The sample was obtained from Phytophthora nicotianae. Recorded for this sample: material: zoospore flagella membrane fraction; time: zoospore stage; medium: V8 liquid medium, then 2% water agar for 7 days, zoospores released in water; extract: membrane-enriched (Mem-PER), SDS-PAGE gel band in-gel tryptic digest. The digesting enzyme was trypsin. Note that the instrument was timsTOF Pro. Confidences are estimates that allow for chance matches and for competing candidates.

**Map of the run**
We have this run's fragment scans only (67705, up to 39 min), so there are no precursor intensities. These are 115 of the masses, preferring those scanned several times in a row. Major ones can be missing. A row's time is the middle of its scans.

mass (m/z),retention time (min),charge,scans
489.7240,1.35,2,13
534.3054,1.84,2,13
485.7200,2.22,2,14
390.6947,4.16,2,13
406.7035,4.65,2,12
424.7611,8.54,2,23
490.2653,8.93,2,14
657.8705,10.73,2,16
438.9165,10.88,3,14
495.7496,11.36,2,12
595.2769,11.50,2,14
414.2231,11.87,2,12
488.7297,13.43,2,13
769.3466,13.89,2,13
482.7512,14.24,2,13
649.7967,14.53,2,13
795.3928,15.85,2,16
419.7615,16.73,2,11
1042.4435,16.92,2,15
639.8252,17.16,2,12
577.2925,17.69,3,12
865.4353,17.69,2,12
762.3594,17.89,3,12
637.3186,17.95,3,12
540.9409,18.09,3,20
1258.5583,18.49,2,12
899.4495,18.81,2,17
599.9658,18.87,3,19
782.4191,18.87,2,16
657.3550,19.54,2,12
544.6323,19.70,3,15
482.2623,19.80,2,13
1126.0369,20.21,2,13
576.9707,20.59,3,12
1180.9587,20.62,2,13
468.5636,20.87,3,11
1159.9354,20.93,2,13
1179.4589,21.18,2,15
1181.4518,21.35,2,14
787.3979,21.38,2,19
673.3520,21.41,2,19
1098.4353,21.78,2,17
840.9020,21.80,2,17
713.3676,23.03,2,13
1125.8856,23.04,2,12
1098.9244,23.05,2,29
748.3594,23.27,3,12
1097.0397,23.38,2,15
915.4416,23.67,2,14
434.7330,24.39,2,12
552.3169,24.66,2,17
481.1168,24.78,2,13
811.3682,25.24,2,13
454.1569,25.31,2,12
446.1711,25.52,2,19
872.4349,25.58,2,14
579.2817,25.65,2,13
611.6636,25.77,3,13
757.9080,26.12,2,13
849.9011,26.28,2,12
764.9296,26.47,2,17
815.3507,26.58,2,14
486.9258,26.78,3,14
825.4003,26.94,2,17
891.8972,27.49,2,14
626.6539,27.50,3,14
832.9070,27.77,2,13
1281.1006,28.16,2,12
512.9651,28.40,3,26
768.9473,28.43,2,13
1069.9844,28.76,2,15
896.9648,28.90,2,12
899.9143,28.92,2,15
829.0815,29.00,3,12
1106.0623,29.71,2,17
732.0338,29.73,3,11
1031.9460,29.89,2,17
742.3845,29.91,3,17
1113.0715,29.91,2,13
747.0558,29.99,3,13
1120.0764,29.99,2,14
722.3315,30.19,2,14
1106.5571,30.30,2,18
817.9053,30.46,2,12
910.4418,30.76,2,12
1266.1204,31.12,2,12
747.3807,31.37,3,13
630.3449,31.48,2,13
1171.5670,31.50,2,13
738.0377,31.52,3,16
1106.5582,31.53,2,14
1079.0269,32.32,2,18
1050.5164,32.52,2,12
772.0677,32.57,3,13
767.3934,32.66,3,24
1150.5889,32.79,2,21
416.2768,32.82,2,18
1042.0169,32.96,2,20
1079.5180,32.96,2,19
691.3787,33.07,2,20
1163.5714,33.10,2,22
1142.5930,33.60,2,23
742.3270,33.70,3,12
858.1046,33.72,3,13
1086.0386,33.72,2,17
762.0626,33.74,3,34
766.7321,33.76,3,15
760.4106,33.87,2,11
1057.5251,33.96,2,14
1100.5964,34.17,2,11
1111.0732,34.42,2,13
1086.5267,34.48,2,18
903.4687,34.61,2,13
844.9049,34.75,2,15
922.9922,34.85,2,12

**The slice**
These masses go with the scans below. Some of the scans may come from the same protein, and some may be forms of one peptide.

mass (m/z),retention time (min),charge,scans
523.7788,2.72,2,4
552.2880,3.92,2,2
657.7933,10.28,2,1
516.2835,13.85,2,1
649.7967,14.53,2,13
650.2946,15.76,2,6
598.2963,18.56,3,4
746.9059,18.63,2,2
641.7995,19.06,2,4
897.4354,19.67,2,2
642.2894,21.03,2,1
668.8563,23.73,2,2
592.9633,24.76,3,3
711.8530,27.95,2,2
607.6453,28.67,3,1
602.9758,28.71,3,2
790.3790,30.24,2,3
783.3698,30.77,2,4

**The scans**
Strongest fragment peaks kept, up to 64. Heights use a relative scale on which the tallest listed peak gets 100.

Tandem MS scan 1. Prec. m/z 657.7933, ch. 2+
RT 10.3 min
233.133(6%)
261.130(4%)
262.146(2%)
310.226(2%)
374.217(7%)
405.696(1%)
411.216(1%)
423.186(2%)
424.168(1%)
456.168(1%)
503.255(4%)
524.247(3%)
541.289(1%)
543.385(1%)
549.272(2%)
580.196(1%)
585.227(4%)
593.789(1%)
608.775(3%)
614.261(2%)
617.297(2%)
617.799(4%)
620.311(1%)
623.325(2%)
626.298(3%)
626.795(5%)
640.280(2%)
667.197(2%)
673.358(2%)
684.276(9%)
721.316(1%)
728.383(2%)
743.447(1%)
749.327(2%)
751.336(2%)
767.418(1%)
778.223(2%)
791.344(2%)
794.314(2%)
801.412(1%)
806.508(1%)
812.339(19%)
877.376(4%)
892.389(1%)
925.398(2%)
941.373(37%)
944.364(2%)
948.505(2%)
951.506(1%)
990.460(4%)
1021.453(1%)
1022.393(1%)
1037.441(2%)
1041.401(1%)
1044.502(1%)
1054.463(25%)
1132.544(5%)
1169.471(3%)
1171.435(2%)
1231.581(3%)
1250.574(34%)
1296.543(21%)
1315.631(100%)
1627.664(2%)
Top hit: M[+15.9949]LIEQC[+57.0215]TEM[+15.9949]K
Chance of being right: 0.99
Runners-up: none close
From: G-protein alpha subunit 1 (AM587_10017707, A0A0W8AZ82)
Matched peaks: 941.373: y7, 1054.463: y8, 812.339: y6, 684.276: y5, 374.217: b3, 233.133: a2, 990.460: y8-CH4SO, 503.255: b4, 877.376: y7-CH4SO, 261.130: b2, 524.247: y4, 423.186: y3, 791.344: b6, 794.314: y6-H2O, 1037.441: y8-NH3, 1021.453: b8, 892.389: b7

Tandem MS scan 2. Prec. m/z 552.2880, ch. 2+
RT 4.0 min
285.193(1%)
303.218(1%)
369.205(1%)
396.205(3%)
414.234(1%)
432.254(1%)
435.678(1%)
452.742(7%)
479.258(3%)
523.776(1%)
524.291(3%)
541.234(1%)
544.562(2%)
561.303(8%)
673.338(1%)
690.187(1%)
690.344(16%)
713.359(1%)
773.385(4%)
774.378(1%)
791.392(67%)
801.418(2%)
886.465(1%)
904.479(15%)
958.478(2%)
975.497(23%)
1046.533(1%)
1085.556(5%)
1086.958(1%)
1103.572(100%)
Top hit: GAALTEEEKR
Chance of being right: 0.99
Runners-up: none close
From: G-protein alpha subunit 1 (AM587_10017707, A0A0W8AZ82)
Matched peaks: 1103.572: prec, 791.392: y6, 975.497: y8, 690.344: y5, 904.479: y7, 561.303: y4, 452.742: y7++, 773.385: y6-H2O, 479.258: y8-H2O++, 396.205: y6++, 958.478: y8-NH3, 432.254: y3, 886.465: y7-H2O, 414.234: b5, 1046.533: y9, 303.218: y2, 774.378: y6-NH3, 523.776: y9++

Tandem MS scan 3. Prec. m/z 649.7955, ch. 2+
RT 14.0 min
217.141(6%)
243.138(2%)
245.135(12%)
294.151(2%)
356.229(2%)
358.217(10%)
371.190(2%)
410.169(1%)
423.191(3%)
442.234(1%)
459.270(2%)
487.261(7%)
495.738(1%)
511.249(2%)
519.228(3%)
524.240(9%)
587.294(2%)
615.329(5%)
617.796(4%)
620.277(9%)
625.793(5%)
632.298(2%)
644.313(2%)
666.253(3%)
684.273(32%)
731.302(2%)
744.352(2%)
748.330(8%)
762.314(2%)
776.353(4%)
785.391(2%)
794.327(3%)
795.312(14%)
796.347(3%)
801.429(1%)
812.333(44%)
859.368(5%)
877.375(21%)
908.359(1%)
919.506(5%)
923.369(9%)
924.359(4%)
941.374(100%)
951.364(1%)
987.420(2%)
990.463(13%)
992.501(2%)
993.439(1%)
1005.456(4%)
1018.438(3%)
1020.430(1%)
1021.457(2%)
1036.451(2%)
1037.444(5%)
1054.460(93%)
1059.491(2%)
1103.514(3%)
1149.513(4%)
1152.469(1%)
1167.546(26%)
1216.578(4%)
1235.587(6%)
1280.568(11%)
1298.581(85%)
Relative to scan 1, this peptide measures about 16.00 Da lighter. Recurring here: that scan's y3, y4, y5, y6, y7 and y8. Shifted by that mass: scan 1's b2 to 245.135, b3 to 358.217, b4 to 487.261, b8 to 1005.456.
Top hit: MLIEQC[+57.0215]TEM[+15.9949]K
Chance of being right: 0.99
Runners-up: none close
From: G-protein alpha subunit 1 (AM587_10017707, A0A0W8AZ82)
Matched peaks: 941.374: y7, 1054.460: y8, 1298.581: prec, 812.333: y6, 684.273: y5, 1167.546: y9, 877.375: y7-CH4SO, 795.312: y6-NH3, 990.463: y8-CH4SO, 245.135: b2, 358.217: b3, 923.369: y7-H2O, 524.240: y4, 620.277: y5-CH4SO, 748.330: y6-CH4SO, 487.261: b4, 217.141: a2, 859.368: b7-NH3, 1037.444: y8-NH3, 615.329: b5, 617.796: prec-CH4SO++, 924.359: y7-NH3, 1005.456: b8, 423.191: y3, 666.253: y5-H2O, 794.327: y6-H2O, 519.228: y8-NH3++, 294.151: y2, 987.420: b8-H2O, 1036.451: y8-H2O, 1152.469: b9

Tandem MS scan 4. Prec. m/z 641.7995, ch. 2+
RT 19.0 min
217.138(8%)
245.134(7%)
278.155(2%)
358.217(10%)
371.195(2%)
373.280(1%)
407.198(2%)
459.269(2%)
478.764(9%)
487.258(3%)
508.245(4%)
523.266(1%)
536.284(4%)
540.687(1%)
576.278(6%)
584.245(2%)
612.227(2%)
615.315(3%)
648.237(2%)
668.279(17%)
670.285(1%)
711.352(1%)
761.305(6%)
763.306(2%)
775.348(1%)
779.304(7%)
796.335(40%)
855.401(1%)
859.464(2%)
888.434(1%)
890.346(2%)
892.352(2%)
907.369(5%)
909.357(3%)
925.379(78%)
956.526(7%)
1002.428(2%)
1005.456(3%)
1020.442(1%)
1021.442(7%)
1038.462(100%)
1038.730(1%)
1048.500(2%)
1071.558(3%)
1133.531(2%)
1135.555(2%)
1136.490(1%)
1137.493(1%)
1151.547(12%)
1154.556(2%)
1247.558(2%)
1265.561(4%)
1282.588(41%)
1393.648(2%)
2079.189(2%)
Relative to scan 3, the neutral mass is about 15.99 Da lighter. Shared peaks include that scan's b2, b3, b4 and b5. Moved by the same mass: scan 3's b9 to 1136.490, y2 to 278.155, y3 to 407.198, y4 to 508.245, y5 to 668.279.
Top hit: MLIEQC[+57.0215]TEMK
Chance of being right: 0.99
Runners-up: none close
From: G-protein alpha subunit 1 (AM587_10017707, A0A0W8AZ82)
Matched peaks: 1038.462: y8, 925.379: y7, 1282.588: prec, 796.335: y6, 668.279: y5, 1151.547: y9, 358.217: b3, 217.138: a2, 1021.442: y8-NH3, 245.134: b2, 779.304: y6-NH3, 576.278: y9++, 907.369: y7-H2O, 508.245: y4, 615.315: b5, 487.258: b4, 407.198: y3, 278.155: y2, 1133.531: y9-H2O, 371.195: IEQ internal, 775.348: b6, 1020.442: y8-H2O, 1137.493: b9 iso1, 1136.490: b9

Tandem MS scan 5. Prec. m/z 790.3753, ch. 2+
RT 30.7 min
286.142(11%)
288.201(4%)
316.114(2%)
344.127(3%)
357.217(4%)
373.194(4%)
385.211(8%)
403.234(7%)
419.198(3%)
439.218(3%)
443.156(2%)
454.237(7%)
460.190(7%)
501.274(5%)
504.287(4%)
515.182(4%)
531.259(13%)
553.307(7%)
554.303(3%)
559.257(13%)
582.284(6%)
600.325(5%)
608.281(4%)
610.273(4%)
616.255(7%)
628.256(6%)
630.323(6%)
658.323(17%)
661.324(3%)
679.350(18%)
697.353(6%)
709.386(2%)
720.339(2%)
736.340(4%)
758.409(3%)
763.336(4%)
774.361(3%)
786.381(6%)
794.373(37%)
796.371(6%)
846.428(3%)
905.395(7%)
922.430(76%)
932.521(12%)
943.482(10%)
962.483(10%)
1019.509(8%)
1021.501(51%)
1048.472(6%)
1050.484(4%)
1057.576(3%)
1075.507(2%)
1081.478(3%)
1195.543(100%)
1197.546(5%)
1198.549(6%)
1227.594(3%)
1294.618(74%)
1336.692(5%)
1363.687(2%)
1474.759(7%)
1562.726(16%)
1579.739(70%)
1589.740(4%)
Top hit: GEVVC[+71.0371]VQDFEDIR
Chance of being right: 0.90
Runners-up: none close
From: G-protein alpha subunit 1 (AM587_10017707, A0A0W8AZ82)
Matched peaks: 1195.543: y9, 922.430: y7, 1294.618: y10, 1021.501: y8, 794.373: y6, 679.350: y5, 658.323: b6, 559.257: b5, 531.259: a5, 286.142: b3, 385.211: b4, 905.395: y7-NH3, 403.234: y3, 1048.472: b9, 697.353: y11++, 786.381: b7, 373.194: VVC[+71.0371] internal, 288.201: y2, 357.217: a4, 661.324: y5-H2O

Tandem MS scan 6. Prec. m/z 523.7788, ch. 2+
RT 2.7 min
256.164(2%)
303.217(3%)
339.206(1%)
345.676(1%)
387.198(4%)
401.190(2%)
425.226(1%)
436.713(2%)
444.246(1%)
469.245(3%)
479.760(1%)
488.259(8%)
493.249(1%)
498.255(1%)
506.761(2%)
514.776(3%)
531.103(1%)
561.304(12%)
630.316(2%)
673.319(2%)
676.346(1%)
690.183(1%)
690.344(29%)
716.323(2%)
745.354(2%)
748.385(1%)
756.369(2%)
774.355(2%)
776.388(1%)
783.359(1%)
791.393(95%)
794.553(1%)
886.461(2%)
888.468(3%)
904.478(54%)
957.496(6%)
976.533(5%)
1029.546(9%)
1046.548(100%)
Against scan 2, this peptide measures about 57.02 Da lighter. Recurring here: that scan's y2, y4, y5, y6 and y7.
Top hit: AALTEEEKR
Chance of being right: 0.99
Runners-up: none close
From: G-protein alpha subunit 1 (AM587_10017707, A0A0W8AZ82)
Matched peaks: 1046.548: prec, 791.393: y6, 904.478: y7, 690.344: y5, 561.304: y4, 488.259: y8++, 957.496: y8-H2O, 387.198: y6-H2O++, 514.776: prec-H2O++, 303.217: y2, 886.461: y7-H2O, 256.164: b3, 673.319: y5-NH3, 774.355: y6-NH3, 436.713: b8++, 345.676: y5++, 339.206: b4-H2O

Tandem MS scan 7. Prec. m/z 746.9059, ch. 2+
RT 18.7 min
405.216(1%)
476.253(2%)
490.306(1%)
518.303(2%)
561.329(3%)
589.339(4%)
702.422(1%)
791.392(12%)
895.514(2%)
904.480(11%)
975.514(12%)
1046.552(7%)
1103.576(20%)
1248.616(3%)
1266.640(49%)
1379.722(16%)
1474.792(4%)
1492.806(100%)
Against scan 2, this peptide measures about 389.24 Da heavier. Shared peaks include scan 2's y6, y7, y8 and y9.
Top hit: ILYGAALTEEEKR
Chance of being right: 0.99
Runners-up: none close
From: G-protein alpha subunit 1 (AM587_10017707, A0A0W8AZ82)
Matched peaks: 1492.806: prec, 1266.640: y11, 1103.576: y10, 1379.722: y12, 975.514: y8, 791.392: y6, 904.480: y7, 1046.552: y9, 589.339: b6, 1248.616: y11-H2O, 518.303: b5, 702.422: b7, 405.216: LYGA internal, 490.306: a5

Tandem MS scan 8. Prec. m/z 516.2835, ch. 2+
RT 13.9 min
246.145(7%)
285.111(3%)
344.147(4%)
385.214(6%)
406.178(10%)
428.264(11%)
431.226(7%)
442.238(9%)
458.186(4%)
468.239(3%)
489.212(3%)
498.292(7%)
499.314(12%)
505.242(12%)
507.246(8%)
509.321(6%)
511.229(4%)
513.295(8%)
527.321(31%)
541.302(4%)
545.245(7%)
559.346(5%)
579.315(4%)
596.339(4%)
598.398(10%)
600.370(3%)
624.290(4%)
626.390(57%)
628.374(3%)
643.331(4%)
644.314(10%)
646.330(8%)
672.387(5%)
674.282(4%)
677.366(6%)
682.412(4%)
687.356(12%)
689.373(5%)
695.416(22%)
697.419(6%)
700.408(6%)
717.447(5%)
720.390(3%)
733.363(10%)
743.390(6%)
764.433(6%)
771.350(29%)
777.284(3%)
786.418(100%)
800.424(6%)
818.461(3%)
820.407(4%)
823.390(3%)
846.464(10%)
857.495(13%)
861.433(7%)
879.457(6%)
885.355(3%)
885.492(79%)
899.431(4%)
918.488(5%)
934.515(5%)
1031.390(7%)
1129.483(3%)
Top hit: LKGEVVC[+57.0215]VQ
Chance of being right: 0.99
Runners-up: none close
From: G-protein alpha subunit 1 (AM587_10017707, A0A0W8AZ82)
Matched peaks: 786.418: b7, 885.492: b8, 626.390: b6, 527.321: b5, 857.495: a8, 505.242: y4, 406.178: y3, 598.398: a6, 733.363: y6, 246.145: y2, 918.488: y8

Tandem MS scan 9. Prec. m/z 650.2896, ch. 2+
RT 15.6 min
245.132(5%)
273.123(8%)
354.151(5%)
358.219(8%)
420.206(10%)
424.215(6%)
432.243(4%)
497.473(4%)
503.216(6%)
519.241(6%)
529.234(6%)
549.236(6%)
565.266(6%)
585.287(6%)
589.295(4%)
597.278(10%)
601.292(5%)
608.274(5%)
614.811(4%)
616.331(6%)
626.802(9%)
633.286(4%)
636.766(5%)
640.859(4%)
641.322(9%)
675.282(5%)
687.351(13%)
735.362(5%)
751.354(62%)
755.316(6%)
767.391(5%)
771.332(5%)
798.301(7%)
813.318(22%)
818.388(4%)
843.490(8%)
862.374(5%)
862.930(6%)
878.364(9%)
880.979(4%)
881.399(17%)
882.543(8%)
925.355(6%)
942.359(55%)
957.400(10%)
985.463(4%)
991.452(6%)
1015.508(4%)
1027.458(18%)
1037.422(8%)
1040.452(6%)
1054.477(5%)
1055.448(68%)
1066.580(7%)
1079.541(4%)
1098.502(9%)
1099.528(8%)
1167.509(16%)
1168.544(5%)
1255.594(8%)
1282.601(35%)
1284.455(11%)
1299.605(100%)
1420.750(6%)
Compared with scan 3, the neutral mass is about 0.99 Da heavier. Recurring here: scan 3's b2 and b3. Shifted by that mass: that scan's y6 to 813.318, y7 to 942.359, y8 to 1055.448, y9 to 1168.544.
Top hit: MLIEQ[+0.9840]C[+57.0215]TEM[+15.9949]K
Chance of being right: 0.50
Runners-up: none close
From: G-protein alpha subunit 1 (AM587_10017707, A0A0W8AZ82), if the peptide is right
Matched peaks: 1055.448: y8, 942.359: y7, 813.318: y6, 878.364: y7-CH4SO, 1037.422: y8-H2O, 358.219: b3, 991.452: y8-CH4SO, 245.132: b2, 1168.544: y9

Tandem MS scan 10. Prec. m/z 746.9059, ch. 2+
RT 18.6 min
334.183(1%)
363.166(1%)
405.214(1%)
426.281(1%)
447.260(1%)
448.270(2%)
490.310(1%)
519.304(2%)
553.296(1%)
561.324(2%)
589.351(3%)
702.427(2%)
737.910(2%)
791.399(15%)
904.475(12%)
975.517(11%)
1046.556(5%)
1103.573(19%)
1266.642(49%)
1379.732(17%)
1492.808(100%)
Same precursor as scan 7 and at about the same time. Recurring here: scan 7's b7, y6, y7, y8, y9, y10, y11 and y12.
Top hit: ILYGAALTEEEKR
Chance of being right: 0.99
Runners-up: none close
From: G-protein alpha subunit 1 (AM587_10017707, A0A0W8AZ82)
Matched peaks: 1492.808: prec, 1266.642: y11, 1103.573: y10, 1379.732: y12, 791.399: y6, 904.475: y7, 975.517: y8, 1046.556: y9, 737.910: prec-H2O++, 702.427: b7, 363.166: YGAA internal, 447.260: b4, 405.214: LYGA internal

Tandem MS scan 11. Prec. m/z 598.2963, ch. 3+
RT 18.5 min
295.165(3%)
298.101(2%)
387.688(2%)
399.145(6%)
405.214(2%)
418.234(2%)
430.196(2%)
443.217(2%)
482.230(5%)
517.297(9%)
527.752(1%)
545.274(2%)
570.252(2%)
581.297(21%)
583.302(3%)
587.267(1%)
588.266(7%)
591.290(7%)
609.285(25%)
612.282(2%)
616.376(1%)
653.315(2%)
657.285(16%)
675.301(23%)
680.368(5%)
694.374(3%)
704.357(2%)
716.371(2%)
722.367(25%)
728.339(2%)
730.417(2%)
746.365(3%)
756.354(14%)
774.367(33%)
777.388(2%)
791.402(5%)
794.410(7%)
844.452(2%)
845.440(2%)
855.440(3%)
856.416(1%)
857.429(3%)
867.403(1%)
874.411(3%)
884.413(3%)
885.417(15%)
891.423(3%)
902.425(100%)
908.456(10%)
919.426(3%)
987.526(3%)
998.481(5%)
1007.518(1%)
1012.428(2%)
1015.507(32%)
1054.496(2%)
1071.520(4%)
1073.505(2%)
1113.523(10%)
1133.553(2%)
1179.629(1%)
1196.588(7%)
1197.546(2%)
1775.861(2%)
Top hit: HC[+57.0215]TPIIYNNVVTSM[+15.9949]K
Chance of being right: 0.99
Runners-up: none close
From: G-protein alpha subunit 1 (AM587_10017707, A0A0W8AZ82)
Matched peaks: 609.285: b5, 722.367: b6, 581.297: y5, 1113.523: b9, 908.456: y8, 517.297: y5-CH4SO, 794.410: y7, 399.145: b3, 680.368: y6, 482.230: y4, 1071.520: y9, 891.423: y8-NH3, 694.374: a6, 844.452: y8-CH4SO, 730.417: y7-CH4SO, 777.388: y7-NH3, 443.217: b7++, 298.101: b2, 418.234: y4-CH4SO, 1054.496: y9-NH3, 704.357: b6-H2O, 527.752: y9-NH3++, 1007.518: y9-CH4SO

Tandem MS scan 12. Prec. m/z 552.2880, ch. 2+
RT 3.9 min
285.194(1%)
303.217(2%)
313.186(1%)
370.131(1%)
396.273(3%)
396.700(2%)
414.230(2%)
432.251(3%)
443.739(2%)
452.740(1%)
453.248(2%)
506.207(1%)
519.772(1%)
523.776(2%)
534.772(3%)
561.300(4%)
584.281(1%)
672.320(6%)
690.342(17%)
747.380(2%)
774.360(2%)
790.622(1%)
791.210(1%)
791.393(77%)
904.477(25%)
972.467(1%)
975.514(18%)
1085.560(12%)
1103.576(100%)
The same precursor as scan 2 and at about the same time. Recurring here: scan 2's y3, y4, y5, y6, y7, y7++, y8 and y9++.
Top hit: GAALTEEEKR
Chance of being right: 0.99
Runners-up: none close
From: G-protein alpha subunit 1 (AM587_10017707, A0A0W8AZ82)
Matched peaks: 1103.576: prec, 791.393: y6, 904.477: y7, 975.514: y8, 690.342: y5, 672.320: b7, 561.300: y4, 432.251: y3, 414.230: b5, 303.217: y2, 774.360: y6-NH3, 523.776: y9++, 443.739: y7-H2O++, 313.186: b4, 285.194: a4, 452.740: y7++

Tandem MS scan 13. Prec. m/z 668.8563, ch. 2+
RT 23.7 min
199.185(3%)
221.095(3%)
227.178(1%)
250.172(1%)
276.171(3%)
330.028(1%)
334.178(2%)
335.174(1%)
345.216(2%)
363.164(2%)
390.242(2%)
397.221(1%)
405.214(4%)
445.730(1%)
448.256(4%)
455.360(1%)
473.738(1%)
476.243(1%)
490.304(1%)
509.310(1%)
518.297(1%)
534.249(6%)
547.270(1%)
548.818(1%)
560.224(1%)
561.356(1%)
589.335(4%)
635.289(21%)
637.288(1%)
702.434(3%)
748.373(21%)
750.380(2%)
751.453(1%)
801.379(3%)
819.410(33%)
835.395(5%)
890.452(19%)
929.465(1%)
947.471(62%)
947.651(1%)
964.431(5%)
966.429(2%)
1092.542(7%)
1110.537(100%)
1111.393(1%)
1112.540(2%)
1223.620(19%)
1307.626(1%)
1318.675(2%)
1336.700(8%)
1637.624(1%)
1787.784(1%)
Against scan 7, this peptide measures about 156.10 Da lighter. The peaks in common include that scan's b5 and b6. Shifted by that mass: scan 7's y6 to 635.289 (y5 here), y7 to 748.373 (y6 here), y8 to 819.410 (y7 here), y9 to 890.452 (y8 here), y10 to 947.471 (y9 here).
Top hit: ILYGAALTEEEK
Chance of being right: 0.99
Runners-up: none close
From: G-protein alpha subunit 1 (AM587_10017707, A0A0W8AZ82)
Matched peaks: 1110.537: y10, 947.471: y9, 819.410: y7, 748.373: y6, 635.289: y5, 890.452: y8, 1223.620: y11, 1336.700: prec, 1092.542: y10-H2O, 534.249: y4, 589.335: b6, 405.214: LYGA internal, 221.095: YG internal, 390.242: b3, 334.178: LYG internal, 518.297: b5, 490.304: a5, 929.465: y9-H2O, 445.730: y8++, 227.178: b2

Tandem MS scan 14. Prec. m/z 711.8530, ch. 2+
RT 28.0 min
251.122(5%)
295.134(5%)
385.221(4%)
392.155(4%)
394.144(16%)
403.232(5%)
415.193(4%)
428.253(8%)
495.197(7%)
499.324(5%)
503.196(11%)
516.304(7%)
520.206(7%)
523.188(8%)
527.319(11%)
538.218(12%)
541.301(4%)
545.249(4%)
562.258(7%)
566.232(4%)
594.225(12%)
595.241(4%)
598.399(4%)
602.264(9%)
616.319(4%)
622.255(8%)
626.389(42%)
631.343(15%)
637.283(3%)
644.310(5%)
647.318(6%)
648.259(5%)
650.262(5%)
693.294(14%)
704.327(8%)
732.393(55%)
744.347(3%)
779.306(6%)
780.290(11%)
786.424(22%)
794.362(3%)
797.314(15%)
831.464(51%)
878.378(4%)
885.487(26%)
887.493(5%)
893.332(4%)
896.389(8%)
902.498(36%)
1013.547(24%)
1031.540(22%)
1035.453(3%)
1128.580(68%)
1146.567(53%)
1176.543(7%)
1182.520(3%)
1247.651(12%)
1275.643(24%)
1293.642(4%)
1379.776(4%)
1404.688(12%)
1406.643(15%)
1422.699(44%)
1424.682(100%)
Against scan 8, the neutral mass is about 391.14 Da heavier. Recurring here: scan 8's b5, b6, b7 and b8. Shifted by that mass: scan 8's y2 to 637.283 (y5 here), y3 to 797.314 (y6 here), y4 to 896.389 (y7 here).
Top hit: LKGEVVC[+57.0215]VQDFE
Chance of being right: 0.99
Runners-up: none close
From: G-protein alpha subunit 1 (AM587_10017707, A0A0W8AZ82)
Matched peaks: 1128.580: b10, 1422.699: prec, 626.389: b6, 885.487: b8, 1275.643: b11, 1013.547: b9, 786.424: b7, 797.314: y6, 538.218: y4, 1247.651: a11, 780.290: y6-NH3, 527.319: b5, 503.196: C[+57.0215]VQD internal, 896.389: y7, 428.253: b4, 520.206: y4-H2O, 779.306: y6-H2O, 295.134: y2, 499.324: a5, 878.378: y7-H2O, 637.283: y5

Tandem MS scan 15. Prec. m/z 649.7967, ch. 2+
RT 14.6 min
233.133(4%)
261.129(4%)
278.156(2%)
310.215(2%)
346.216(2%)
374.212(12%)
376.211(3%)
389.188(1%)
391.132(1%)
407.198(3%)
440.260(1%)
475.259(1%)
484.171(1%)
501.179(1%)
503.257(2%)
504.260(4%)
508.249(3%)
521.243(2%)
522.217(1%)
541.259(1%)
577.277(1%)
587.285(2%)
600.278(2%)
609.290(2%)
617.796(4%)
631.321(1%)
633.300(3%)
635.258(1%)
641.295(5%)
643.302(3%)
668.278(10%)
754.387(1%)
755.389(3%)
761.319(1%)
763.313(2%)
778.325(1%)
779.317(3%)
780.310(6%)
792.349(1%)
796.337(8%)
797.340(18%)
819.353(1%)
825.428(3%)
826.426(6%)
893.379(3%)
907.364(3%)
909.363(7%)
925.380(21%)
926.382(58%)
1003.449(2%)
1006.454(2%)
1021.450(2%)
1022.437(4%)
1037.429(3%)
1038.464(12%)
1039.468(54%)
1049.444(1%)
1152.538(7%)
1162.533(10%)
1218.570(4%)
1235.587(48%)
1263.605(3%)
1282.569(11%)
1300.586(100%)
Compared with scan 1, the neutral mass is about 15.99 Da lighter. Recurring here: scan 1's b2, b3, b4 and b8. Shifted by that mass: scan 1's y3 to 407.198, y4 to 508.249, y5 to 668.278, y6 to 796.337, y7 to 925.380.
Top hit: M[+15.9949]LIEQC[+57.0215]TEMK
Chance of being right: 0.99
Runners-up: none close
From: G-protein alpha subunit 1 (AM587_10017707, A0A0W8AZ82)
Matched peaks: 925.380: y7, 1038.464: y8, 374.212: b3, 668.278: y5, 796.337: y6, 233.133: a2, 261.129: b2, 617.796: prec-CH4SO++, 407.198: y3, 907.364: y7-H2O, 779.317: y6-NH3, 508.249: y4, 503.257: b4, 1021.450: b8, 278.156: y2, 310.215: b3-CH4SO, 346.216: a3, 778.325: y6-H2O, 389.188: y3-H2O, 631.321: b5, 475.259: a4

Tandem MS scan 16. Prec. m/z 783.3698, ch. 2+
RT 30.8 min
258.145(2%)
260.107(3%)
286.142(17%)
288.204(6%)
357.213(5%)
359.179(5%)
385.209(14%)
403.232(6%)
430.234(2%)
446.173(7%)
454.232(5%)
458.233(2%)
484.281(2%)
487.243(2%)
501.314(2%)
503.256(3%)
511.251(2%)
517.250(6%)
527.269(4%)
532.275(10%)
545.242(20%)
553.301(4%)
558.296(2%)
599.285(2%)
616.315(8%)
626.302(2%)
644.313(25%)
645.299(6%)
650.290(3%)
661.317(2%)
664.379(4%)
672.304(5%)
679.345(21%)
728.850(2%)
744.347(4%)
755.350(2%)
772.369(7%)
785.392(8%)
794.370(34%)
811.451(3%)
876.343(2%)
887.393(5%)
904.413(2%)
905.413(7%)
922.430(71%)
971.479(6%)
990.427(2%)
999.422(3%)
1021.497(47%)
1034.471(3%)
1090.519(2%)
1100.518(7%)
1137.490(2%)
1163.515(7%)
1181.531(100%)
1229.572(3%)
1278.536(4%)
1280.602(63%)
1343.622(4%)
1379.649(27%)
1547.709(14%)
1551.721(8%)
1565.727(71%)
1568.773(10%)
Against scan 5, the neutral mass is about 14.01 Da lighter. Shared peaks include that scan's b3, b4, y2, y3, y5, y6, y7 and y8. Shifted by that mass: that scan's b5 to 545.242, b6 to 644.313, b7 to 772.369, b9 to 1034.471, y9 to 1181.531.
Top hit: GEVVC[+57.0215]VQDFEDIR
Chance of being right: 0.99
Runners-up: none close
From: G-protein alpha subunit 1 (AM587_10017707, A0A0W8AZ82)
Matched peaks: 1181.531: y9, 1565.727: prec, 922.430: y7, 1280.602: y10, 1021.497: y8, 794.370: y6, 644.313: b6, 679.345: y5, 545.242: b5, 286.142: b3, 385.209: b4, 532.275: y4, 616.315: a6, 772.369: b7, 1163.515: b10, 905.413: y7-NH3, 517.250: a5, 288.204: y2, 403.232: y3, 887.393: b8, 357.213: a4, 359.179: VVC[+57.0215] internal, 1278.536: b11, 260.107: VC[+57.0215] internal, 1034.471: b9, 626.302: b6-H2O, 755.350: b7-NH3, 258.145: a3, 511.251: y8++, 904.413: y7-H2O

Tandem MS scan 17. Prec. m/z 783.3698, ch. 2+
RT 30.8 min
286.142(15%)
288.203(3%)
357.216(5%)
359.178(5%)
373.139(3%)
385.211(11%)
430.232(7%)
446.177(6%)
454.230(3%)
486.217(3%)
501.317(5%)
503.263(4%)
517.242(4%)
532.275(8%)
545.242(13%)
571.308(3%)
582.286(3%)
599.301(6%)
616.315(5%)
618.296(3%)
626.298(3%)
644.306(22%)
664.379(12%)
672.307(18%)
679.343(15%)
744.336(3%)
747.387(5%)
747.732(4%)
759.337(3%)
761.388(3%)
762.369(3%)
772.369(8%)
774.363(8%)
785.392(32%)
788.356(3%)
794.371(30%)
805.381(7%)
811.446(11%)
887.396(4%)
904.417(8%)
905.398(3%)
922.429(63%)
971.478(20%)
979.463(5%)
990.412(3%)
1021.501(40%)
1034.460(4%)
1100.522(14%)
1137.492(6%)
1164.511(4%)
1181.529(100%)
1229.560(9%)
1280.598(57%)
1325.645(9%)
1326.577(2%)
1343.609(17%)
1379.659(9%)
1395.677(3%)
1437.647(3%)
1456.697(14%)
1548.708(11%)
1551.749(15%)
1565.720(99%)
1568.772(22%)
Same precursor as scan 16 and at about the same time. The peaks in common include that scan's y2, y4, y5, y6, y7, y8, y9 and y10.
Top hit: GEVVC[+57.0215]VQDFEDIR
Chance of being right: 0.99
Runners-up: none close
From: G-protein alpha subunit 1 (AM587_10017707, A0A0W8AZ82)
Matched peaks: 1181.529: y9, 922.429: y7, 1280.598: y10, 1021.501: y8, 794.371: y6, 644.306: b6, 286.142: b3, 679.343: y5, 545.242: b5, 385.211: b4, 1379.659: y11, 532.275: y4, 904.417: y7-H2O, 774.363: prec-H2O++, 772.369: b7, 616.315: a6, 359.178: VVC[+57.0215] internal, 357.216: a4, 1164.511: y9-NH3, 517.242: a5, 887.396: b8, 1034.460: b9, 905.398: y7-NH3, 288.203: y2, 626.298: b6-H2O

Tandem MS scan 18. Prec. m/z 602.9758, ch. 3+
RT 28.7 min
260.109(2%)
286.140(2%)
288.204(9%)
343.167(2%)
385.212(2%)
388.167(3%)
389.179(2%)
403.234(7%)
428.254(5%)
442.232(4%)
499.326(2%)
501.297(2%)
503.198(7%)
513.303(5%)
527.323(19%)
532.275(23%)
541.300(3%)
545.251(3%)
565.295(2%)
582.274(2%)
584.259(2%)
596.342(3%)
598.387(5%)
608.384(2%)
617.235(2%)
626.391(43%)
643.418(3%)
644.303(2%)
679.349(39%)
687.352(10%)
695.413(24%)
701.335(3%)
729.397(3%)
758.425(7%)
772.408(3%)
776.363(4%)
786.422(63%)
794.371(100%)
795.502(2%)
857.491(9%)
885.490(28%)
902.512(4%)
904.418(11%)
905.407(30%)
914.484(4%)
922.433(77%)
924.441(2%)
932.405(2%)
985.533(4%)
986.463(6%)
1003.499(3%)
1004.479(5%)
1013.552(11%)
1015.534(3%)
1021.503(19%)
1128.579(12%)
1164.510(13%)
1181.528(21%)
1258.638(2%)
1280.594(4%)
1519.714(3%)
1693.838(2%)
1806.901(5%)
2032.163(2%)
Relative to scan 16, this peptide measures about 241.18 Da heavier. Recurring here: scan 16's y3, y4, y5, y6, y7, y8, y9 and y10. Moved by the same mass: that scan's b3 to 527.323 (b5 here), b4 to 626.391 (b6 here), b5 to 786.422 (b7 here), b6 to 885.490 (b8 here), b7 to 1013.552 (b9 here).
Top hit: LKGEVVC[+57.0215]VQDFEDIR
Chance of being right: 0.99
Runners-up: none close
From: G-protein alpha subunit 1 (AM587_10017707, A0A0W8AZ82)
Matched peaks: 794.371: y6, 922.433: y7, 786.422: b7, 626.391: b6, 679.349: y5, 905.407: y7-NH3, 885.490: b8, 532.275: y4, 1181.528: y9, 1021.503: y8, 527.323: b5, 1164.510: y9-NH3, 1128.579: b10, 904.418: y7-H2O, 1013.552: b9, 857.491: a8, 288.204: y2, 403.234: y3, 503.198: C[+57.0215]VQD internal, 758.425: a7, 428.254: b4, 1004.479: y8-NH3, 776.363: y6-H2O, 1280.594: y10, 1003.499: y8-H2O, 1519.714: b13, 388.167: C[+57.0215]VQ internal, 499.326: a5, 385.212: GEVV internal, 608.384: b6-H2O, 1693.838: y14, 1258.638: b11-NH3, 260.109: VC[+57.0215] internal, 389.179: y6-NH3++, 286.140: GEV internal

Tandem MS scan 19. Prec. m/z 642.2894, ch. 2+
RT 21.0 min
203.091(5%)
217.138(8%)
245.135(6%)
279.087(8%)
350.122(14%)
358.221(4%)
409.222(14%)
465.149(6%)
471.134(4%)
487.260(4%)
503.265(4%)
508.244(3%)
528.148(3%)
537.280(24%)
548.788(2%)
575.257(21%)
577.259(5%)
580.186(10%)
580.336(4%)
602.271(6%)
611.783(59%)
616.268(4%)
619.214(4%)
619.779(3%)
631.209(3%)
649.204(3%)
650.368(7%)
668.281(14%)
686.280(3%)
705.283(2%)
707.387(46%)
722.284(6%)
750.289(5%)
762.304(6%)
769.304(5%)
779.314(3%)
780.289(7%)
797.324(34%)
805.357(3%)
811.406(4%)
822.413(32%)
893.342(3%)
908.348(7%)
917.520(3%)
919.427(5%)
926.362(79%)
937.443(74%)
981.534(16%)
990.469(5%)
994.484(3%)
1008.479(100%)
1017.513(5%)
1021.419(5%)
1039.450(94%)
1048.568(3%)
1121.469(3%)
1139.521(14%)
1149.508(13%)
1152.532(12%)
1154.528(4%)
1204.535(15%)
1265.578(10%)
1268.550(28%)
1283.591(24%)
Compared with scan 4, this peptide measures about 0.98 Da heavier. Shared peaks include that scan's b2, b3, b4, y4 and y5. Shifted by that mass: scan 4's y6 to 797.324, y7 to 926.362, y8 to 1039.450, y9 to 1152.532.
Top hit: MLIEQ[+0.9840]C[+57.0215]TEMK
Chance of being right: 0.99
Runners-up: none close
From: G-protein alpha subunit 1 (AM587_10017707, A0A0W8AZ82)
Matched peaks: 1039.450: y8, 926.362: y7, 797.324: y6, 668.281: y5, 1152.532: y9, 217.138: a2, 780.289: y6-NH3, 908.348: y7-H2O, 245.135: b2, 1021.419: y8-H2O, 358.221: b3, 487.260: b4, 508.244: y4, 779.314: y6-H2O

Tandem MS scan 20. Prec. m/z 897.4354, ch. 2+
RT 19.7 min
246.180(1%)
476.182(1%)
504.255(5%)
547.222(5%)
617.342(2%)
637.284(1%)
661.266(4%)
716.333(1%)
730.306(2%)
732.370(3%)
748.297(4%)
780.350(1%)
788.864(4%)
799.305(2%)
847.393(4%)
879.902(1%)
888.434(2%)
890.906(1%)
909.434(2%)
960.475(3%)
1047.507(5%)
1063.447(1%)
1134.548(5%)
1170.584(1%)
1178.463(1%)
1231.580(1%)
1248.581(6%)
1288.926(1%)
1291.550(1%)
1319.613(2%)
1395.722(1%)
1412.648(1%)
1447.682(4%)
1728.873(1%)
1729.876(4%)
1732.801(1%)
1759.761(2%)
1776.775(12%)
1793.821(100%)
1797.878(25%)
Top hit: unassigned

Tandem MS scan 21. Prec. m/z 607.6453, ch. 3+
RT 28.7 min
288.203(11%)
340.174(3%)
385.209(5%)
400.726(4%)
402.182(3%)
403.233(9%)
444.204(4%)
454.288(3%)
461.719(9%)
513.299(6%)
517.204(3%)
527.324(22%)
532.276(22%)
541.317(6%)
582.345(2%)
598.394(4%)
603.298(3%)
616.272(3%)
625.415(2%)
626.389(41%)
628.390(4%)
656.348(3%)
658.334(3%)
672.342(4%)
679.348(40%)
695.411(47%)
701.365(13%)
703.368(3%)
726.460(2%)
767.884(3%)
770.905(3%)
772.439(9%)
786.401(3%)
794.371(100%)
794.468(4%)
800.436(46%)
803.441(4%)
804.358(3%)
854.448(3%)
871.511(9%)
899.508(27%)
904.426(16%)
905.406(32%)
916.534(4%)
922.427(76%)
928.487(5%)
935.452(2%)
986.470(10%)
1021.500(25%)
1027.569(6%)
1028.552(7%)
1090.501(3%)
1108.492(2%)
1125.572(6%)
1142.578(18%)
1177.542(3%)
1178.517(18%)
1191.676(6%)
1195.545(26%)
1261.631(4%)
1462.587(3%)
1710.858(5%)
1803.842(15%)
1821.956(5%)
Relative to scan 18, this peptide measures about 14.01 Da heavier. Recurring here: that scan's b6, y2, y3, y4, y5, y6, y7 and y8. Shifted by that mass: that scan's b7 to 800.436, b8 to 899.508, b9 to 1027.569, b10 to 1142.578, y9 to 1195.545.
Top hit: LKGEVVC[+71.0371]VQDFEDIR
Chance of being right: 0.90
Runners-up: none close
From: G-protein alpha subunit 1 (AM587_10017707, A0A0W8AZ82)
Matched peaks: 794.371: y6, 922.427: y7, 800.436: b7, 626.389: b6, 679.348: y5, 905.406: y7-NH3, 899.508: b8, 1195.545: y9, 1021.500: y8, 532.276: y4, 527.324: b5, 1178.517: y9-NH3, 1142.578: b10, 904.426: y7-H2O, 288.203: y2, 403.233: y3, 871.511: a8, 772.439: a7, 461.719: y7++, 1125.572: b10-NH3, 1027.569: b9, 385.209: GEVV internal, 400.726: b7++, 598.394: a6, 402.182: C[+71.0371]VQ internal, 1177.542: y9-H2O, 340.174: y5++

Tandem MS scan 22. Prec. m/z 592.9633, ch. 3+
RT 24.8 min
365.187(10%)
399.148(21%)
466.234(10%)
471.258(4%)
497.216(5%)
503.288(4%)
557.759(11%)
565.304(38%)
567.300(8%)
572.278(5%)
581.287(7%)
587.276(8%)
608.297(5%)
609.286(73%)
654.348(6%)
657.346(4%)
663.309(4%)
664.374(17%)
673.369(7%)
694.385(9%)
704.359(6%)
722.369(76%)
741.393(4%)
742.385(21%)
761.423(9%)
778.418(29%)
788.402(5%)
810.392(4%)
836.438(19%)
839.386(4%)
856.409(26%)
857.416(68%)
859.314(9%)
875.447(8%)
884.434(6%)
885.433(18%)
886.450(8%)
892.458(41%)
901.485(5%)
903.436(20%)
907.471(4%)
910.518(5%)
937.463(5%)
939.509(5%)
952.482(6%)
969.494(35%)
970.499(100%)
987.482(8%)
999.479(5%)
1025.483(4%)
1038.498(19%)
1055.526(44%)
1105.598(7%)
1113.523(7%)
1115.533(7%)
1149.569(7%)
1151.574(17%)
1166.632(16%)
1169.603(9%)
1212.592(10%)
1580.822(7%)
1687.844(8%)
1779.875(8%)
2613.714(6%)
Against scan 11, this peptide measures about 16.00 Da lighter. Shared peaks include scan 11's b3, b5, b6 and b9. Moved by the same mass: scan 11's y4 to 466.234, y5 to 565.304, y6 to 664.374, y7 to 778.418, y8 to 892.458.
Top hit: HC[+57.0215]TPIIYNNVVTSMK
Chance of being right: 0.99
Runners-up: none close
From: G-protein alpha subunit 1 (AM587_10017707, A0A0W8AZ82)
Matched peaks: 722.369: b6, 609.286: b5, 1055.526: y9, 892.458: y8, 565.304: y5, 778.418: y7, 399.148: b3, 1038.498: y9-NH3, 885.433: b7, 1151.574: y10-NH3, 664.374: y6, 365.187: y3, 1212.592: b10, 466.234: y4, 581.287: a5, 1113.523: b9, 704.359: b6-H2O, 999.479: b8

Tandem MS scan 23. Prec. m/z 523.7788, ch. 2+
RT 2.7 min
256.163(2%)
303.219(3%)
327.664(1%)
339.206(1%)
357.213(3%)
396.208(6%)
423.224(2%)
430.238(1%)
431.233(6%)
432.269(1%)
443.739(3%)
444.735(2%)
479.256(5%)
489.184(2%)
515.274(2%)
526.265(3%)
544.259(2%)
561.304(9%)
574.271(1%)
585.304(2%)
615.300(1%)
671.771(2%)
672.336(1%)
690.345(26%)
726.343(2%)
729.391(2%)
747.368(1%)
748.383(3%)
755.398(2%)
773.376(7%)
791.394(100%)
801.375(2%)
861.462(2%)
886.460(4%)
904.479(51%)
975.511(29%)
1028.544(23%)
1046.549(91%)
Same precursor as scan 6 and at about the same time. The peaks in common include scan 6's b3, y2, y4, y5, y6 and y7.
Top hit: AALTEEEKR
Chance of being right: 0.99
Runners-up: none close
From: G-protein alpha subunit 1 (AM587_10017707, A0A0W8AZ82)
Matched peaks: 791.394: y6, 1046.549: prec, 904.479: y7, 975.511: y8, 690.345: y5, 561.304: y4, 773.376: y6-H2O, 479.256: y8-H2O++, 886.460: y7-H2O, 303.219: y2, 443.739: y7-H2O++, 357.213: b4, 515.274: prec-NH3++, 726.343: b7-H2O, 489.184: TEEE internal, 256.163: b3, 672.336: y5-H2O, 339.206: b4-H2O, 615.300: b6

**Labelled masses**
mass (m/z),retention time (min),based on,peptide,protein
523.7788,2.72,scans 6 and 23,AALTEEEKR,G-protein alpha subunit 1 (A0A0W8AZ82)
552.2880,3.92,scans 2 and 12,GAALTEEEKR,G-protein alpha subunit 1 (A0A0W8AZ82)
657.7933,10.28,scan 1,M[+15.9949]LIEQC[+57.0215]TEM[+15.9949]K,G-protein alpha subunit 1 (A0A0W8AZ82)
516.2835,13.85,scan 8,LKGEVVC[+57.0215]VQ,G-protein alpha subunit 1 (A0A0W8AZ82)
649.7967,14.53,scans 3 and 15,MLIEQC[+57.0215]TEM[+15.9949]K,G-protein alpha subunit 1 (A0A0W8AZ82)
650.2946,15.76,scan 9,MLIEQ[+0.9840]C[+57.0215]TEM[+15.9949]K (uncertain),"G-protein alpha subunit 1 (A0A0W8AZ82), if the peptide is right"
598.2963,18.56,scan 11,HC[+57.0215]TPIIYNNVVTSM[+15.9949]K,G-protein alpha subunit 1 (A0A0W8AZ82)
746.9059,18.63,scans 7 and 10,ILYGAALTEEEKR,G-protein alpha subunit 1 (A0A0W8AZ82)
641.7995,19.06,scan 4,MLIEQC[+57.0215]TEMK,G-protein alpha subunit 1 (A0A0W8AZ82)
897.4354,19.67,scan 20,no label,-
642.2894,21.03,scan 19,MLIEQ[+0.9840]C[+57.0215]TEMK,G-protein alpha subunit 1 (A0A0W8AZ82)
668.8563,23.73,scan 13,ILYGAALTEEEK,G-protein alpha subunit 1 (A0A0W8AZ82)
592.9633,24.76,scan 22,HC[+57.0215]TPIIYNNVVTSMK,G-protein alpha subunit 1 (A0A0W8AZ82)
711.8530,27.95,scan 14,LKGEVVC[+57.0215]VQDFE,G-protein alpha subunit 1 (A0A0W8AZ82)
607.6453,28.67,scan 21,LKGEVVC[+71.0371]VQDFEDIR,G-protein alpha subunit 1 (A0A0W8AZ82)
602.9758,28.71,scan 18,LKGEVVC[+57.0215]VQDFEDIR,G-protein alpha subunit 1 (A0A0W8AZ82)
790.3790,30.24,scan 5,GEVVC[+71.0371]VQDFEDIR,G-protein alpha subunit 1 (A0A0W8AZ82)
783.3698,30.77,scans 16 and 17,GEVVC[+57.0215]VQDFEDIR,G-protein alpha subunit 1 (A0A0W8AZ82)

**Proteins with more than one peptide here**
- Scans 1, 2, 3, 4, 5, 6, 7, 8, 10, 11, 12, 13, 14, 15, 16, 17, 18, 19, 21, 22 and 23: 10 peptides of G-protein alpha subunit 1 (AM587_10017707, A0A0W8AZ82). These scans cover residues 58-110 of its 355 residues. Scan 9 may belong here too.